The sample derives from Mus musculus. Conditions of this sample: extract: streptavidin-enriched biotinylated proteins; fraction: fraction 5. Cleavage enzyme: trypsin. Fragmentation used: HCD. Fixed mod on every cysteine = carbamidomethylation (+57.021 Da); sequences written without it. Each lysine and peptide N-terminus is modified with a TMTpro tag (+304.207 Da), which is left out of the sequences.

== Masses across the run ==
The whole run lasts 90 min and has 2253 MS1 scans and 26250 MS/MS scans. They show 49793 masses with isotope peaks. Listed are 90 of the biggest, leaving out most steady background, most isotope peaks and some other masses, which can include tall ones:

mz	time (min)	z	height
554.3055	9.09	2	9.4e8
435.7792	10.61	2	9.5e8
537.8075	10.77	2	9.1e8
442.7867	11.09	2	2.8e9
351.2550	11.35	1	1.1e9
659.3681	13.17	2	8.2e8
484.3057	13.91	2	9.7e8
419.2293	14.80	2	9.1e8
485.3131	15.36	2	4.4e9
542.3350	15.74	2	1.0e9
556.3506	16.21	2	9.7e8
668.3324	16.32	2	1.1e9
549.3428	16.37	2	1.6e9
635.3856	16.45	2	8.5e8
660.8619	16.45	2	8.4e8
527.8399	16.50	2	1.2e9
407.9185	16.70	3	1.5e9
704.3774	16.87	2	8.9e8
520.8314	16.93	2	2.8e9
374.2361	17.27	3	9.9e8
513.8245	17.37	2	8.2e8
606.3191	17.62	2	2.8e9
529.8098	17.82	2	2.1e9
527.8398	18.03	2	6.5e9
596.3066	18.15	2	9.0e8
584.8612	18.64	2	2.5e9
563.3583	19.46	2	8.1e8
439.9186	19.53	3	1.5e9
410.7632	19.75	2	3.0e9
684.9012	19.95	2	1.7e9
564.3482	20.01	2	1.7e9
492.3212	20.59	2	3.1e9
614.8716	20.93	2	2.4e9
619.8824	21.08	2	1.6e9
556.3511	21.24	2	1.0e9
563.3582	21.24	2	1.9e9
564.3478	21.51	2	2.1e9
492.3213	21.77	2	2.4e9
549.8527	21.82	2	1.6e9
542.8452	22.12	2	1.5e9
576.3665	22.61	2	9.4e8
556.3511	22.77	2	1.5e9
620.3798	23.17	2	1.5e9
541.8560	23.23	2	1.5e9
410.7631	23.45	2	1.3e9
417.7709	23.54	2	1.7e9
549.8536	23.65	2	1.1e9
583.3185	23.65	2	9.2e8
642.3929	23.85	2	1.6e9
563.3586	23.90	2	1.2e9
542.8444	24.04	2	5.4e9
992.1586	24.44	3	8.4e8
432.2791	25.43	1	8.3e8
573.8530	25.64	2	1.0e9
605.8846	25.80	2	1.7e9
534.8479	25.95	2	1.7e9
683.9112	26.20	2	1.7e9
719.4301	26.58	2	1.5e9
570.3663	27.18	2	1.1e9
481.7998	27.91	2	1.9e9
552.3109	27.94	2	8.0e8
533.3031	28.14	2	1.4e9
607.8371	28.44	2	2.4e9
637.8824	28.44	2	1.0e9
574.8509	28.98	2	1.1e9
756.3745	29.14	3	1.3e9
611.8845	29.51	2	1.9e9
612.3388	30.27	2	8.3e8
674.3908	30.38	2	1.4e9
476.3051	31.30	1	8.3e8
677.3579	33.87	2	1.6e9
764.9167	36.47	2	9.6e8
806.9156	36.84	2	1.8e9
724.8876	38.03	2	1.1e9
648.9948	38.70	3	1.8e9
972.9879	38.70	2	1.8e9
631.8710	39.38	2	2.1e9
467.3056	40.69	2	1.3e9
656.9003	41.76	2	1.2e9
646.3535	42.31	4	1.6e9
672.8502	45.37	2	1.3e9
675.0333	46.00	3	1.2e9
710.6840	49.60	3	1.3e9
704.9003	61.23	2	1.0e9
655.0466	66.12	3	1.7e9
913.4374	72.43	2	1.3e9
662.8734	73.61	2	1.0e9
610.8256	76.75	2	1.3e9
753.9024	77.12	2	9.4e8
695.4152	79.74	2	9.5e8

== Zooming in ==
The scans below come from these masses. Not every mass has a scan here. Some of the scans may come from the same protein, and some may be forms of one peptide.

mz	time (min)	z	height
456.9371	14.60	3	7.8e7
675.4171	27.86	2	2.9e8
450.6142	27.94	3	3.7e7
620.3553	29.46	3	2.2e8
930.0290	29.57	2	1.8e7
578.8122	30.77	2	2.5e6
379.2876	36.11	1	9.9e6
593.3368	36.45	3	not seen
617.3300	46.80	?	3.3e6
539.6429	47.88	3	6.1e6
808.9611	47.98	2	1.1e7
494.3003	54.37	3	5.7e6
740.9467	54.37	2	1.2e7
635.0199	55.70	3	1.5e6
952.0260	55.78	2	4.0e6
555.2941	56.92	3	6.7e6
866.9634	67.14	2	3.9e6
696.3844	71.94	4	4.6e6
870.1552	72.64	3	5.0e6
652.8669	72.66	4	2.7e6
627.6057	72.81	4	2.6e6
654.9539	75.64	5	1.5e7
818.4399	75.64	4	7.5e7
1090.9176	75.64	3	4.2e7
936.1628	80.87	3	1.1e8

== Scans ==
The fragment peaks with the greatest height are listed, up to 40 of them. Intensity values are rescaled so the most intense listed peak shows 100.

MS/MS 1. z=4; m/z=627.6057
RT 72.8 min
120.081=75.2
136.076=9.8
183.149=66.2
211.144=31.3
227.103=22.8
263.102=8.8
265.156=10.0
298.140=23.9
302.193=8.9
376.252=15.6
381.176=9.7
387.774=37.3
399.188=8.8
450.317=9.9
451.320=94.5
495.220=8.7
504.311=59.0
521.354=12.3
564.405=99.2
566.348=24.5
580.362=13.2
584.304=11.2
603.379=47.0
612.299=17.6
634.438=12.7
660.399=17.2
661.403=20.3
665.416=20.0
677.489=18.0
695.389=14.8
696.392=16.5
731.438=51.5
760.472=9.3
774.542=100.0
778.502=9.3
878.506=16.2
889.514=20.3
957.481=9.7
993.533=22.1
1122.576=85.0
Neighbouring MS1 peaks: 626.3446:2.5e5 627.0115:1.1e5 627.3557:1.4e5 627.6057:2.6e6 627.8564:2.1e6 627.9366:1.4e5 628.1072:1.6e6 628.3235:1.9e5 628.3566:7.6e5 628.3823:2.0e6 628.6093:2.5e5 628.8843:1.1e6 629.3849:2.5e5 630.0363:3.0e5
Interpreted peaks: y1 = 451.320, y2 = 564.405, y3 = 677.489, y4 = 774.542, y4(2+) = 387.774, b1 = 376.252, b2 = 504.311, b3 = 603.379, b4 = 731.438, b5 = 878.506, b6 = 993.533, b7 = 1122.576, internal PI-CO = 183.149, internal PI = 211.144, internal EP = 227.103, internal FD = 263.102, internal PEA = 298.140, internal PEAT = 399.188, imm. F = 120.081
Candidate: AQVQFDEPEATGGVPILK [firm]
Protein: Neural cell adhesion molecule 1 (Ncam1, P13595)

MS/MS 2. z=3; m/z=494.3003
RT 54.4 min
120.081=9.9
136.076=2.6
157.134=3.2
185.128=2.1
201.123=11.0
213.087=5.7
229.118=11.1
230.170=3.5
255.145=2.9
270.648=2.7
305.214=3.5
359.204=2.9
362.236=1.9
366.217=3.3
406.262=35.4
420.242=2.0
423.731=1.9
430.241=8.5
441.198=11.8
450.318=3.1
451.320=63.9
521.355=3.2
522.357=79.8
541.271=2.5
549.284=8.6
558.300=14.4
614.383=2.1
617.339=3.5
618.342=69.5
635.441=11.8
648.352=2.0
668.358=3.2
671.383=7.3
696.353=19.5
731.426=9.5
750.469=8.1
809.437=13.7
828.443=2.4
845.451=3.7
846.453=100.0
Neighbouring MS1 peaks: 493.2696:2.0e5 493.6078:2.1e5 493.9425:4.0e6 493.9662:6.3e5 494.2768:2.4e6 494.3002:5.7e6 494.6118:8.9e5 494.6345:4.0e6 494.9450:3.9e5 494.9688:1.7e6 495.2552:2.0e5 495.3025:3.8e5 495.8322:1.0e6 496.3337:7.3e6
Interpreted peaks: y1 = 451.320, y2 = 522.357, y3 = 635.441, y4 = 750.469, b1 = 406.262, b3 = 618.342, b4 = 731.426, b5 = 846.453, b5-H2O = 828.443, internal LA-CO = 157.134, internal LA = 185.128, internal DI-CO = 201.123, internal PD = 213.087, internal DI = 229.118, internal PDID = 441.198, intact tag = 305.214
Candidate: TPDIDLAK [firm]
Protein: Neural cell adhesion molecule 1 (Ncam1, P13595)
Likely also present: DEFLIQASPR, charge 3, m/z 493.94; its peaks: y3 = 359.204, y4 = 430.241, b2 = 549.284, y5 = 558.300, y6 = 671.383, b3 = 696.353, b4 = 809.437

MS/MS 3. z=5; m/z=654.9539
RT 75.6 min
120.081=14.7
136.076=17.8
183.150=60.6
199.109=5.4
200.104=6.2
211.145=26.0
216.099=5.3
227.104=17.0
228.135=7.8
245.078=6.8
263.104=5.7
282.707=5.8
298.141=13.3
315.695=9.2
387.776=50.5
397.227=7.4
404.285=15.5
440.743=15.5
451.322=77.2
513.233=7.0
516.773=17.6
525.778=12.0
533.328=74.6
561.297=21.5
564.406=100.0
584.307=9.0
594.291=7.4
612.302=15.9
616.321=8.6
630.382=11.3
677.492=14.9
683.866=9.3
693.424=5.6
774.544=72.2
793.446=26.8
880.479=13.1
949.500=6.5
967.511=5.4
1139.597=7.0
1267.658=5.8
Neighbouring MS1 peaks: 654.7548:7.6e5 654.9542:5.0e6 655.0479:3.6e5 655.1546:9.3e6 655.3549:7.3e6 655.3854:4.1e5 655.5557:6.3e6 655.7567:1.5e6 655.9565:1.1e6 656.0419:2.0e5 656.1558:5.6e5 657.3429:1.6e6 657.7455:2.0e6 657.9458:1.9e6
Relative to scan 1, the neutral mass is about 763.34 Da heavier. Recurring here: that scan's y1, y2, y3, y4 and y4(2+). Moved by the same mass: that scan's b1 to 1139.597 (b8 here), b2 to 1267.658 (b9 here).
Interpreted peaks: y1 = 451.322, y2 = 564.406, y2(2+) = 282.707, y3 = 677.492, y4 = 774.544, y4(2+) = 387.776, y11(2+) = 693.424, b1 = 404.285, b2 = 533.328, b3 = 630.382, b4 = 793.446, b5 = 880.479, b6 = 967.511, b8 = 1139.597, b9 = 1267.658, b6-H2O = 949.500, internal PI-CO = 183.150, internal EP-CO = 199.109, internal AQ = 200.104, internal PI = 211.145, internal TGG = 216.099, internal EP = 227.104, internal QV = 228.135, internal DE = 245.078, internal FD = 263.104, internal PEA = 298.141, internal PEATGG = 513.233, imm. F = 120.081, imm. Y = 136.076
Candidate: VEPYSSTAQVQFDEPEATGGVPILK [firm]
Protein: Neural cell adhesion molecule 1 (Ncam1, P13595)

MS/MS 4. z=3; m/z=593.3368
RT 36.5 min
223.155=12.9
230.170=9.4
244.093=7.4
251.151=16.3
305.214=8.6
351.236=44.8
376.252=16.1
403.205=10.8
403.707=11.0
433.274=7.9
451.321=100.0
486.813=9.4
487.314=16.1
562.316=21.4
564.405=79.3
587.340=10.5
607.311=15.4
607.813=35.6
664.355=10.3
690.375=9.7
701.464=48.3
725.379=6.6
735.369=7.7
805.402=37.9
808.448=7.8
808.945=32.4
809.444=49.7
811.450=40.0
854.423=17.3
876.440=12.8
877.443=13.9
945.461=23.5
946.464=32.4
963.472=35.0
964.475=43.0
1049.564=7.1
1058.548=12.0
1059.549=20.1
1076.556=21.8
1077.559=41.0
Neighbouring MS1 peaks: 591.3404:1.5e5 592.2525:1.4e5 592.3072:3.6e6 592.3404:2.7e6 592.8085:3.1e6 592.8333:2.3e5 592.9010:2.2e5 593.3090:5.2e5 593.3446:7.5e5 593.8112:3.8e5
Interpreted peaks: y1 = 451.321, y2 = 564.405, y3 = 701.464, y3(2+) = 351.236, y6(2+) = 486.813, b1 = 376.252, b2 = 433.274, b3 = 562.316, b4 = 690.375, b5 = 805.402, b6 = 876.440, b7 = 963.472, b8 = 1076.556, b9(2+) = 607.311, b7-H2O = 945.461, b8-H2O = 1058.548, internal IH-CO = 223.155, internal QD = 244.093, internal IH = 251.151, intact tag = 305.214, y6(2+) iso1 = 487.314, b9(2+) iso1 = 607.813, b6 iso1 = 877.443, b7-H2O iso1 = 946.464, b7 iso1 = 964.475, b8-H2O iso1 = 1059.549, b8 iso1 = 1077.559
Candidate: AGEQDASIHLK with an M+1 precursor [good]
Protein: Neural cell adhesion molecule 1 (Ncam1, P13595)

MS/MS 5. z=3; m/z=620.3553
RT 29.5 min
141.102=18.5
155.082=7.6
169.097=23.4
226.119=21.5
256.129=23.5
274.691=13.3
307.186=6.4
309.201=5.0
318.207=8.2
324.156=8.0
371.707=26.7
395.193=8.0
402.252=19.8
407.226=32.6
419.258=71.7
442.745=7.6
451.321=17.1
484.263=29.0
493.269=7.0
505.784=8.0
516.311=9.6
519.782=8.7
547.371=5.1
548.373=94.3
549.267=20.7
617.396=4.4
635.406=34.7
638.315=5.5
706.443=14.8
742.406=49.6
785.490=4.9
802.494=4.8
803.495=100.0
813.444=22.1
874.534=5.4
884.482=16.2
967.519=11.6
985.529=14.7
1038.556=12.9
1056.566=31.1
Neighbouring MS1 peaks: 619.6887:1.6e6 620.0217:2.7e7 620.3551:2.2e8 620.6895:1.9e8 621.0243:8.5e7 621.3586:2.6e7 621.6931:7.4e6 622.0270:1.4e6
Interpreted peaks: y1 = 451.321, y2 = 548.373, y2(2+) = 274.691, y3 = 635.406, y3(2+) = 318.207, y4 = 706.443, y5 = 803.495, y5(2+) = 402.252, y6 = 874.534, b1 = 419.258, b2 = 516.311, b4 = 742.406, b5 = 813.444, b6 = 884.482, b7 = 985.529, b8 = 1056.566, y3-H2O = 617.396, y3-H2O(2+) = 309.201, y5-H2O = 785.490, b7-H2O = 967.519, b8-H2O = 1038.556, internal AP-CO = 141.102, internal AP = 169.097, internal PAS = 256.129, internal PPE = 324.156, internal PPEA = 395.193
Candidate: NPPEAATAPASPK [firm]
Protein: Neural cell adhesion molecule 1 (Ncam1, P13595)

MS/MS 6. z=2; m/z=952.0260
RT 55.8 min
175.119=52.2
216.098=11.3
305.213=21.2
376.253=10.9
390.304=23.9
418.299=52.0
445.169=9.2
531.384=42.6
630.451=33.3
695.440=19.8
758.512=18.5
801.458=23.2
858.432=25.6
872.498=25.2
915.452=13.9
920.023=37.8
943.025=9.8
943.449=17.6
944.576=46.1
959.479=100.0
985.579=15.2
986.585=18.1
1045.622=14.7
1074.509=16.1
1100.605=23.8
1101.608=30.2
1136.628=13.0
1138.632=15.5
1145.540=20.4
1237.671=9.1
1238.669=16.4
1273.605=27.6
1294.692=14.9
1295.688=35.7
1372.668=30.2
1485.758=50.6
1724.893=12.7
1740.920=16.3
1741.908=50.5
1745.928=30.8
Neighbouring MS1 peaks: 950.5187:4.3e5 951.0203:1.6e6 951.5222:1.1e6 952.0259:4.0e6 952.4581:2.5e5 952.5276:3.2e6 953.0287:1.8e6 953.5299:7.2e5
Interpreted peaks: y1 = 175.119, y8 = 858.432, y9 = 959.479, y10 = 1074.509, y11 = 1145.540, y12 = 1273.605, y13 = 1372.668, y14 = 1485.758, b1 = 418.299, b2 = 531.384, b3 = 630.451, b4 = 758.512, b6 = 944.576, b7 = 1045.622, a1 = 390.304, precursor-H2O(2+) = 943.025, intact tag = 305.213
Candidate: ILVQADTPSSPSIDR [firm]
Protein: Neural cell adhesion molecule 1 (Ncam1, P13595)

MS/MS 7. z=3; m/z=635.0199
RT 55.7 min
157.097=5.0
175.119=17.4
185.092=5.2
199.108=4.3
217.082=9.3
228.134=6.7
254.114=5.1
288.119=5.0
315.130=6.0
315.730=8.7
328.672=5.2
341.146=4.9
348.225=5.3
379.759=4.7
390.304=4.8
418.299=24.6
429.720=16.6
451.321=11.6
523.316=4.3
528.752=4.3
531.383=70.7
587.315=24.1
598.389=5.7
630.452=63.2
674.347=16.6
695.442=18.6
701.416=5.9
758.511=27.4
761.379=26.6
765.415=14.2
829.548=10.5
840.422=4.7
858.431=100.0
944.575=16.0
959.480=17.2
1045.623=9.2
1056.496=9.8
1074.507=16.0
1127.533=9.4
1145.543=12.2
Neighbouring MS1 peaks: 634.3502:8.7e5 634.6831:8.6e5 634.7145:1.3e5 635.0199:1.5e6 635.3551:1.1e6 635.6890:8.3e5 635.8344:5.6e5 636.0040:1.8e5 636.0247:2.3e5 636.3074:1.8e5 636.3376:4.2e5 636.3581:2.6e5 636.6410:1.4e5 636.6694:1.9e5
Same neutral mass as scan 6, at another charge and at about the same time. Recurring here: scan 6's b4, b6, b7, y1, y8, y9, y10 and y11.
Interpreted peaks: y1 = 175.119, y5 = 587.315, y6 = 674.347, y7 = 761.379, y8 = 858.431, y8(2+) = 429.720, y9 = 959.480, y10 = 1074.507, y11 = 1145.543, b1 = 418.299, b2 = 531.383, b3 = 630.452, b4 = 758.511, b5 = 829.548, b6 = 944.575, b7 = 1045.623, y6-H2O(2+) = 328.672, y8-H2O = 840.422, y10-H2O = 1056.496, y10-H2O(2+) = 528.752, y11-H2O = 1127.533, a1 = 390.304, internal PS-CO = 157.097, internal PS = 185.092, internal TP = 199.108, internal DT = 217.082, internal VQ = 228.134, internal ADT = 288.119, internal QAD = 315.130
Candidate: ILVQADTPSSPSIDR [firm]
Protein: Neural cell adhesion molecule 1 (Ncam1, P13595)

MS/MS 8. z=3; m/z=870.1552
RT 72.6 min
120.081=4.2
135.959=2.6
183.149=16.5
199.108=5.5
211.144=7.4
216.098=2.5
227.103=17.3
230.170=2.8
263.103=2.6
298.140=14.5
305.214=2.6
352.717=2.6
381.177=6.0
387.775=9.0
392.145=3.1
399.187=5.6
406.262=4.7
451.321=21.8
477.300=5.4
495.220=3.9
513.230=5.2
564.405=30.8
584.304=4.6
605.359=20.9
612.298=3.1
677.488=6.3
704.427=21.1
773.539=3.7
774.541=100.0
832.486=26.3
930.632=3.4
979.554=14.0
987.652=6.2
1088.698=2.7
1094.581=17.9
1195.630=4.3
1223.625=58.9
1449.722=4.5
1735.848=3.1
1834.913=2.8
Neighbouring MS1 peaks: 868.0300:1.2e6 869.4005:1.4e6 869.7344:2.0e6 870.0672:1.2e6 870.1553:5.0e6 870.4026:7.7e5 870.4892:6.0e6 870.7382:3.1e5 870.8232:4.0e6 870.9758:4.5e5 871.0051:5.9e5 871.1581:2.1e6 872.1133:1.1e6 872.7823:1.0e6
Against scan 1, the neutral mass is about 101.05 Da heavier. Shared peaks include that scan's y1, y2, y3, y4 and y4(2+). Moved by the same mass: scan 1's b1 to 477.300 (b2 here), b2 to 605.359 (b3 here), b3 to 704.427 (b4 here), b4 to 832.486 (b5 here), b5 to 979.554 (b6 here).
Interpreted peaks: y1 = 451.321, y2 = 564.405, y3 = 677.488, y4 = 774.541, y4(2+) = 387.775, y6 = 930.632, y7 = 987.652, y8 = 1088.698, b1 = 406.262, b2 = 477.300, b3 = 605.359, b4 = 704.427, b5 = 832.486, b6 = 979.554, b7 = 1094.581, b8 = 1223.625, b10 = 1449.722, b14 = 1735.848, b15 = 1834.913, a8 = 1195.630, internal PI-CO = 183.149, internal EP-CO = 199.108, internal PI = 211.144, internal TGG = 216.098, internal EP = 227.103, internal FD = 263.103, internal PEA = 298.140, internal FDE = 392.145, internal PEAT = 399.187, internal PEATGG = 513.230, imm. F = 120.081, intact tag = 305.214
Candidate: TAQVQFDEPEATGGVPILK [firm]
Protein: Neural cell adhesion molecule 1 (Ncam1, P13595)

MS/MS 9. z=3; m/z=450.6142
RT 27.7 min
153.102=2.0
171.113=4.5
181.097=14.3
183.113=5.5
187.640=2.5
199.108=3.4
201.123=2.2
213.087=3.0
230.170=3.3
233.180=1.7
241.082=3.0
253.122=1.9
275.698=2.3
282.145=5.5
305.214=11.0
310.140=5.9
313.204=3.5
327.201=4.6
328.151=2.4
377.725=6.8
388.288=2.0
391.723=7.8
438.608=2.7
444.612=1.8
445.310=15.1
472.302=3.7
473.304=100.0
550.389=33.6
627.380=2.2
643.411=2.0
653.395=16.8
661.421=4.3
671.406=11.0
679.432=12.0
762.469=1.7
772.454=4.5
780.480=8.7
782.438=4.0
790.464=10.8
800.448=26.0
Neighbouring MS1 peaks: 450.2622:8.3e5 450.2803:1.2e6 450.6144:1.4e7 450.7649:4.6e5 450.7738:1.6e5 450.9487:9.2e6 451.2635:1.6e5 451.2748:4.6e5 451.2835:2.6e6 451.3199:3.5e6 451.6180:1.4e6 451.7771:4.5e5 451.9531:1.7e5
Interpreted peaks: y2 = 550.389, y2(2+) = 275.698, y3 = 679.432, y4 = 780.480, b2 = 473.304, b4 = 671.406, b5 = 800.448, y3-H2O = 661.421, y4-H2O = 762.469, b4-H2O = 653.395, b5-H2O = 782.438, a2 = 445.310, a4 = 643.411, a5 = 772.454, precursor-H2O(3+) = 444.612, internal PT-CO = 171.113, internal PT-H2O = 181.097, internal PT = 199.108, internal PTE-H2O = 310.140, internal PTE = 328.151, intact tag = 305.214
Candidate: PAPTEVK [good]
Protein: Neural cell adhesion molecule 1 (Ncam1, P13595)

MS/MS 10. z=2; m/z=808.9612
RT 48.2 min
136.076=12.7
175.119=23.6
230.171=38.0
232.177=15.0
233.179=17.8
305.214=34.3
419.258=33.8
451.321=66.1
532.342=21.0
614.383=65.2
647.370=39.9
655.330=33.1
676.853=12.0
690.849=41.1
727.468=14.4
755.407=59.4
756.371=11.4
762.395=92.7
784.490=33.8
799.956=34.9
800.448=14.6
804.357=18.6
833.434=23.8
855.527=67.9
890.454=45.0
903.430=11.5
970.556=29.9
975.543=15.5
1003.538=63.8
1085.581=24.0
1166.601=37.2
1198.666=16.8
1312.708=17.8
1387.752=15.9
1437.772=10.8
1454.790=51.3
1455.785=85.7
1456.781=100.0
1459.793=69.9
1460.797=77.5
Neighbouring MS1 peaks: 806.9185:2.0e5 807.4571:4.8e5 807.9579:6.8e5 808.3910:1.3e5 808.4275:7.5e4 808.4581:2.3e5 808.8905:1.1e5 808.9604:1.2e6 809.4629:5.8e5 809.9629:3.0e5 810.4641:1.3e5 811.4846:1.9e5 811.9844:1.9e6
Interpreted peaks: y1 = 451.321, y2 = 614.383, y3 = 727.468, y4 = 784.490, y5 = 855.527, y6 = 970.556, y7 = 1085.581, y8 = 1198.666, b1 = 419.258, b2 = 532.342, b3 = 647.370, b4 = 762.395, b5 = 833.434, b6 = 890.454, b7 = 1003.538, b8 = 1166.601, a7 = 975.543, precursor-H2O(2+) = 799.956, precursor-NH3(2+) = 800.448, imm. Y = 136.076, intact tag = 305.214
Candidate: NIDDAGIYK [firm]
Protein: Neural cell adhesion molecule 1 (Ncam1, P13595)

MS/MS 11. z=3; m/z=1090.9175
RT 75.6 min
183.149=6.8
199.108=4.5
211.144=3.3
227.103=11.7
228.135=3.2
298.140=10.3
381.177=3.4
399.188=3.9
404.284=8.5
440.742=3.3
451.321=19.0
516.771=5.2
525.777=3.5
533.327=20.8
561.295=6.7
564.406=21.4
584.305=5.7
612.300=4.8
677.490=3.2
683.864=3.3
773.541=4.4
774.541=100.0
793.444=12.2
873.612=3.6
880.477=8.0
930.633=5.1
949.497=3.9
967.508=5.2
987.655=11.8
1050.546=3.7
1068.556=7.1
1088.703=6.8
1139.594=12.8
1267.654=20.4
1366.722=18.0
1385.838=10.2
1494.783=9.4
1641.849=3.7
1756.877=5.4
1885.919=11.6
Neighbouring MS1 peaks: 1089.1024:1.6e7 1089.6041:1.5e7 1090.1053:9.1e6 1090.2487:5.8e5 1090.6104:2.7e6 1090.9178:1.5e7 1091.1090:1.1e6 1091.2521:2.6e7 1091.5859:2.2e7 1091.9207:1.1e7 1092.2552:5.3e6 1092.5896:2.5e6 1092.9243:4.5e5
The same neutral mass as scan 3, in a different charge state and at about the same time. Shared peaks include that scan's b5, b6, b8, b9, y1, y2, y3 and y4.
Interpreted peaks: y1 = 451.321, y2 = 564.406, y3 = 677.490, y4 = 774.541, y5 = 873.612, y6 = 930.633, y7 = 987.655, y8 = 1088.703, y11 = 1385.838, b1 = 404.284, b2 = 533.327, b4 = 793.444, b5 = 880.477, b6 = 967.508, b7 = 1068.556, b8 = 1139.594, b9 = 1267.654, b10 = 1366.722, b11 = 1494.783, b12 = 1641.849, b13 = 1756.877, b14 = 1885.919, b6-H2O = 949.497, b7-H2O = 1050.546, internal PI-CO = 183.149, internal EP-CO = 199.108, internal PI = 211.144, internal EP = 227.103, internal QV = 228.135, internal PEA = 298.140, internal PEAT = 399.188
Candidate: VEPYSSTAQVQFDEPEATGGVPILK [firm]
Protein: Neural cell adhesion molecule 1 (Ncam1, P13595)

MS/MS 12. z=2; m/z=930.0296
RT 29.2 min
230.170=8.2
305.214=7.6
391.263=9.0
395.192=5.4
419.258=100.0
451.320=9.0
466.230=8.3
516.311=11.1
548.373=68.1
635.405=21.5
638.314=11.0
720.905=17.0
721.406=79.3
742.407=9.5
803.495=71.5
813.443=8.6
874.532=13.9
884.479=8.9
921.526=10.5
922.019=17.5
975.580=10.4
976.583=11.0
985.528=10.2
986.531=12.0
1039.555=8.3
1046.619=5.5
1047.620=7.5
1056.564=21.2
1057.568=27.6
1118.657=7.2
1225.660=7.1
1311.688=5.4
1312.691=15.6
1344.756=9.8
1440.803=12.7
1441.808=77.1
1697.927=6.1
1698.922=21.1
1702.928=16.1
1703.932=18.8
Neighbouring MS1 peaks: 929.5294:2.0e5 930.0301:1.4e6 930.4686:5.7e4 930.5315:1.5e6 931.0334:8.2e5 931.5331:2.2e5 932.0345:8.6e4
The same neutral mass as scan 5, at another charge and at about the same time. Shared peaks include scan 5's b6, b7, b8, y1, y2, y3, y5 and y6.
Interpreted peaks: y1 = 451.320, y2 = 548.373, y3 = 635.405, y5 = 803.495, y6 = 874.532, y7 = 975.580, y8 = 1046.619, y12 = 1440.803, y12(2+) = 720.905, b1 = 419.258, b2 = 516.311, b4 = 742.407, b5 = 813.443, b6 = 884.479, b7 = 985.528, b8 = 1056.564, b11 = 1311.688, a1 = 391.263, precursor-NH3(2+) = 921.526, internal PPEA = 395.192, internal PPEAA = 466.230, intact tag = 305.214, y7 iso1 = 976.583, b7 iso1 = 986.531, b8 iso1 = 1057.568
Candidate: NPPEAATAPASPK [firm]
Protein: Neural cell adhesion molecule 1 (Ncam1, P13595)

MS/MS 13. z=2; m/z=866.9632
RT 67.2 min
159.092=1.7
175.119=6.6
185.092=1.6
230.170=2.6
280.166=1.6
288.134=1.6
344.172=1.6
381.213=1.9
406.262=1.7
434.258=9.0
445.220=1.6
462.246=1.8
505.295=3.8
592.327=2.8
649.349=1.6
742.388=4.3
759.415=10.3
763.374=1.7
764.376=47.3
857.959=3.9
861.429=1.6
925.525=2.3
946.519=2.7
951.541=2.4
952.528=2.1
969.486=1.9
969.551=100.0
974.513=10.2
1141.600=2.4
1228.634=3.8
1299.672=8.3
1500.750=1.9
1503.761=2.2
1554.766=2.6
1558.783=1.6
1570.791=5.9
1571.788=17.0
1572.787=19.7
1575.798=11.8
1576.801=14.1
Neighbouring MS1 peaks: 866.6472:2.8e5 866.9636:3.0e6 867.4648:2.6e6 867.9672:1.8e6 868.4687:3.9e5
Interpreted peaks: y1 = 175.119, y3 = 462.246, y6 = 759.415, y8 = 969.551, y10 = 1141.600, y11 = 1228.634, y12 = 1299.672, b1 = 434.258, b2 = 505.295, b3 = 592.327, b4 = 649.349, b5 = 764.376, b6 = 861.429, b7 = 974.513, y2-NH3 = 344.172, y3-NH3 = 445.220, y6-NH3 = 742.388, y8-H2O = 951.541, y8-NH3 = 952.528, a1 = 406.262, a7 = 946.519, precursor-H2O(2+) = 857.959, internal PS = 185.092, internal TW = 288.134, imm. W = 159.092
Candidate: EASGDPIPSITWR [firm]
Protein: Neural cell adhesion molecule 1 (Ncam1, P13595)

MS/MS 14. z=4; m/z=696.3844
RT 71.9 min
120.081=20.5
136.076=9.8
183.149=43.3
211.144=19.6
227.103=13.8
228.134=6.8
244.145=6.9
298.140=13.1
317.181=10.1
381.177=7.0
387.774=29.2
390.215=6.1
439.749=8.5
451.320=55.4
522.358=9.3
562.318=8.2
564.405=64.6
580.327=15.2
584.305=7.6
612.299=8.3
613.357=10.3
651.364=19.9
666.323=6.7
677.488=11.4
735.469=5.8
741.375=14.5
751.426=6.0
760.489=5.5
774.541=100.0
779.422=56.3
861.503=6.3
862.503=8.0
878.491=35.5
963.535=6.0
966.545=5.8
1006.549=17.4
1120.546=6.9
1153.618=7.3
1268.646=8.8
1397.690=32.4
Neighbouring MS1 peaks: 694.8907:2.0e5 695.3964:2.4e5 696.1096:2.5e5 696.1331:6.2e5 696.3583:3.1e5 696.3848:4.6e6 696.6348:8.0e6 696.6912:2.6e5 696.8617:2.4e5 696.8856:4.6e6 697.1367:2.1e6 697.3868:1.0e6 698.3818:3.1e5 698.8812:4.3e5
Relative to scan 8, this peptide measures about 174.06 Da heavier. Recurring here: that scan's y1, y2, y3, y4 and y4(2+). Shifted by that mass: scan 8's b1 to 580.327 (b3 here), b2 to 651.364 (b4 here), b3 to 779.422 (b5 here), b4 to 878.491 (b6 here), b5 to 1006.549 (b7 here).
Interpreted peaks: y1 = 451.320, y2 = 564.405, y3 = 677.488, y4 = 774.541, y4(2+) = 387.774, b3 = 580.327, b4 = 651.364, b5 = 779.422, b6 = 878.491, b7 = 1006.549, b8 = 1153.618, b9 = 1268.646, b10 = 1397.690, b3-H2O = 562.318, a5 = 751.426, internal PI-CO = 183.149, internal PI = 211.144, internal EP = 227.103, internal QV = 228.134, internal PEA = 298.140, imm. F = 120.081
Candidate: SSTAQVQFDEPEATGGVPILK [firm]
Protein: Neural cell adhesion molecule 1 (Ncam1, P13595)

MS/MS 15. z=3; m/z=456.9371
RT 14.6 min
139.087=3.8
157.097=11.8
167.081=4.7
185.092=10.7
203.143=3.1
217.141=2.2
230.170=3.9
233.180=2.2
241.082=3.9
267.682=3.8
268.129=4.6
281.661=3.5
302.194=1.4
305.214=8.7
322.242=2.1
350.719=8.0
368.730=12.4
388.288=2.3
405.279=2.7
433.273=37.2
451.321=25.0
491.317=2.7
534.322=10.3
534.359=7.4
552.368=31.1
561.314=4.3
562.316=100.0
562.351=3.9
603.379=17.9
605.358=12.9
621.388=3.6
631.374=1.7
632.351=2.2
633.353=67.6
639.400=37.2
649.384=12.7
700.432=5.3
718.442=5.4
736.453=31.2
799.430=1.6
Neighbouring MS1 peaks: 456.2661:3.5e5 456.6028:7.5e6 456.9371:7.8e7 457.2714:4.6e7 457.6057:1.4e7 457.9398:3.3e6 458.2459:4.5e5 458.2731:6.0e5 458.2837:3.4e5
Interpreted peaks: y1 = 451.321, y2 = 552.368, y3 = 639.400, y4 = 736.453, y4(2+) = 368.730, b1 = 433.273, b2 = 562.316, b3 = 633.353, y2-H2O = 534.359, y2-H2O(2+) = 267.682, y3-H2O = 621.388, y4-H2O = 718.442, b5-H2O = 799.430, a1 = 405.279, a2 = 534.322, a3 = 605.358, internal PS-CO = 157.097, internal PS-H2O = 167.081, internal PS = 185.092, intact tag = 305.214
Candidate: QEAPSTK [firm]
Protein: Neural cell adhesion molecule 1 (Ncam1, P13595)

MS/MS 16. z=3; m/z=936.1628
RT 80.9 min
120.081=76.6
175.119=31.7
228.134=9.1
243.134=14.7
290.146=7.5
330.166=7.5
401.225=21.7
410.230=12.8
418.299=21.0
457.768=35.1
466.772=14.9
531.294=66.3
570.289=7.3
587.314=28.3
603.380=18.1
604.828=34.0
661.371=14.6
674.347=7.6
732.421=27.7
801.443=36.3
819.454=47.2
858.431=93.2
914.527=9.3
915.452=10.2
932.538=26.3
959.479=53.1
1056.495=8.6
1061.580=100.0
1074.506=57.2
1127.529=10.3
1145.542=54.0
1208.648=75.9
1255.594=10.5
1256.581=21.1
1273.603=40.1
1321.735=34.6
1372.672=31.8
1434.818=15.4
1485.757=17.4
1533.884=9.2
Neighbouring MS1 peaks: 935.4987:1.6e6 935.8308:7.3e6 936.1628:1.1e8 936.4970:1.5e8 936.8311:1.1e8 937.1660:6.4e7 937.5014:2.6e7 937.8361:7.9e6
Relative to scan 7, this peptide measures about 903.43 Da heavier. Shared peaks include scan 7's b1, y1, y5, y6, y8, y9, y10 and y11. Shifted by that mass: that scan's b2 to 1434.818 (b10 here), b3 to 1533.884 (b11 here).
Interpreted peaks: y1 = 175.119, y2 = 290.146, y5 = 587.314, y6 = 674.347, y8 = 858.431, y9 = 959.479, y10 = 1074.506, y11 = 1145.542, y12 = 1273.603, y13 = 1372.672, y14 = 1485.757, b1 = 418.299, b3 = 603.380, b4 = 732.421, b5 = 819.454, b6 = 932.538, b7 = 1061.580, b8 = 1208.648, b9 = 1321.735, b10 = 1434.818, b11 = 1533.884, y5-NH3 = 570.289, y10-H2O = 1056.495, y11-H2O = 1127.529, y12-H2O = 1255.594, y12-NH3 = 1256.581, b5-H2O = 801.443, b6-H2O = 914.527, internal VQ = 228.134, internal LE = 243.134, internal ESL = 330.166, imm. F = 120.081
Candidate: IGQESLEFILVQADTPSSPSIDR [firm]
Protein: Neural cell adhesion molecule 1 (Ncam1, P13595)

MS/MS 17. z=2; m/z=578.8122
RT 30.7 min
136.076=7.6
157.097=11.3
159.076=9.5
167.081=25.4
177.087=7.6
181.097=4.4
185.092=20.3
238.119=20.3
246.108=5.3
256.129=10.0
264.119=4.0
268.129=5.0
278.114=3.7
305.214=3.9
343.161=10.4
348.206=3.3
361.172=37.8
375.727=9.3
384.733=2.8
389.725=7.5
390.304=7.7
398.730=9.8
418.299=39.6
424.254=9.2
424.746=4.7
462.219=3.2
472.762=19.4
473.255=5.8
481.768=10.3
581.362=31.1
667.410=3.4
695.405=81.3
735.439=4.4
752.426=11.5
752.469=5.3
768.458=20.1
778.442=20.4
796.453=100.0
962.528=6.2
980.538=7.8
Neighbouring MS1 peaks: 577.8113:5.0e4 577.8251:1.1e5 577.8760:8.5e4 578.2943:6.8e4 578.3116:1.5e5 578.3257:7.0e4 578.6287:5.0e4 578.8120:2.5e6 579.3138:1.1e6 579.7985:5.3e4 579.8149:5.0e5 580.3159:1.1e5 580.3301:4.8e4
Interpreted peaks: y2 = 177.087, y3 = 264.119, y4 = 361.172, y5 = 462.219, b1 = 418.299, b2 = 581.362, b3 = 695.405, b4 = 796.453, b6 = 980.538, y2-H2O = 159.076, y3-H2O = 246.108, y4-H2O = 343.161, b4-H2O = 778.442, b6-H2O = 962.528, a1 = 390.304, a3 = 667.410, a4 = 768.458, internal PS-CO = 157.097, internal PS-H2O = 167.081, internal PS = 185.092, internal PSA-H2O = 238.119, internal PSA = 256.129, internal YN = 278.114, imm. Y = 136.076, intact tag = 305.214
Candidate: IYNTPSAS [firm]
Protein: Neural cell adhesion molecule 1 (Ncam1, P13595)

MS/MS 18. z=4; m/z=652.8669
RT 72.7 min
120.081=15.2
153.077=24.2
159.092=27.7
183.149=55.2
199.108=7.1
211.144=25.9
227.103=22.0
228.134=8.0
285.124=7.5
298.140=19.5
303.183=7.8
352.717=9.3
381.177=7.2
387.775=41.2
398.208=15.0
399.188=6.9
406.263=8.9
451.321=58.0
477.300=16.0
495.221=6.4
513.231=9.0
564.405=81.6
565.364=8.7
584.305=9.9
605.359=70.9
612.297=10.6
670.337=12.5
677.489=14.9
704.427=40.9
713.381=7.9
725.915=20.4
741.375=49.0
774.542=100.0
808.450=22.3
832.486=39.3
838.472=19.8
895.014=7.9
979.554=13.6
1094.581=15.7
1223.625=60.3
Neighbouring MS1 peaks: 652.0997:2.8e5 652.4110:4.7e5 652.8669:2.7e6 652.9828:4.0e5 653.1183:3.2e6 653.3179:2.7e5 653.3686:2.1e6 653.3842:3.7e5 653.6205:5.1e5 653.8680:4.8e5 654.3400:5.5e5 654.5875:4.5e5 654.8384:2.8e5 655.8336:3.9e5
Same neutral mass as scan 8, at another charge and at about the same time. The peaks in common include scan 8's b6, b7, b8, y1, y2, y3, y4 and y4(2+).
Interpreted peaks: y1 = 451.321, y2 = 564.405, y3 = 677.489, y4 = 774.542, y4(2+) = 387.775, b1 = 406.263, b2 = 477.300, b3 = 605.359, b4 = 704.427, b5 = 832.486, b6 = 979.554, b7 = 1094.581, b8 = 1223.625, internal PI-CO = 183.149, internal EP-CO = 199.108, internal PI = 211.144, internal EP = 227.103, internal QV = 228.134, internal PEA = 298.140, internal PEAT = 399.188, internal PEATGG = 513.231, imm. F = 120.081
Candidate: TAQVQFDEPEATGGVPILK [firm]
Protein: Neural cell adhesion molecule 1 (Ncam1, P13595)

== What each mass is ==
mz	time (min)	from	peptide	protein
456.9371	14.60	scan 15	QEAPSTK	Ncam1
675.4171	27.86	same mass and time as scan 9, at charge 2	PAPTEVK	Ncam1
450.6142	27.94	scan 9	PAPTEVK	Ncam1
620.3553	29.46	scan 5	NPPEAATAPASPK	Ncam1
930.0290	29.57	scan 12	NPPEAATAPASPK	Ncam1
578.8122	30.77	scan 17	IYNTPSAS	Ncam1
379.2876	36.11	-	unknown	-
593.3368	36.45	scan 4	AGEQDASIHLK with an M+1 precursor	Ncam1
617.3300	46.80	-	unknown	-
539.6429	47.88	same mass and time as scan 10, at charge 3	NIDDAGIYK	Ncam1
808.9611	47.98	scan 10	NIDDAGIYK	Ncam1
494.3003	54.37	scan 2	TPDIDLAK	Ncam1
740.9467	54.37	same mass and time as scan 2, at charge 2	TPDIDLAK	Ncam1
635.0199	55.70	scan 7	ILVQADTPSSPSIDR	Ncam1
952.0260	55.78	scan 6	ILVQADTPSSPSIDR	Ncam1
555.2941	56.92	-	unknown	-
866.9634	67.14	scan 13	EASGDPIPSITWR	Ncam1
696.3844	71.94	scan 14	SSTAQVQFDEPEATGGVPILK	Ncam1
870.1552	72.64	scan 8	TAQVQFDEPEATGGVPILK	Ncam1
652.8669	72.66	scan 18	TAQVQFDEPEATGGVPILK	Ncam1
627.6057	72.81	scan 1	AQVQFDEPEATGGVPILK	Ncam1
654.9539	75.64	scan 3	VEPYSSTAQVQFDEPEATGGVPILK	Ncam1
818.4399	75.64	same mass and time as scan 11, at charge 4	VEPYSSTAQVQFDEPEATGGVPILK	Ncam1
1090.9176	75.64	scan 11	VEPYSSTAQVQFDEPEATGGVPILK	Ncam1
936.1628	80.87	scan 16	IGQESLEFILVQADTPSSPSIDR	Ncam1

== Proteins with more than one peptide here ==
- Scans 1, 2, 3, 4, 5, 6, 7, 8, 9, 10, 11, 12, 13, 14, 15, 16, 17 and 18: 14 peptides of Neural cell adhesion molecule 1 (Ncam1, P13595). These scans cover residues 87-95, 294-304, 331-343, 456-463, 486-533, 975-981, 995-1007, 1030-1037 and 1093-1099 of its 1115 residues.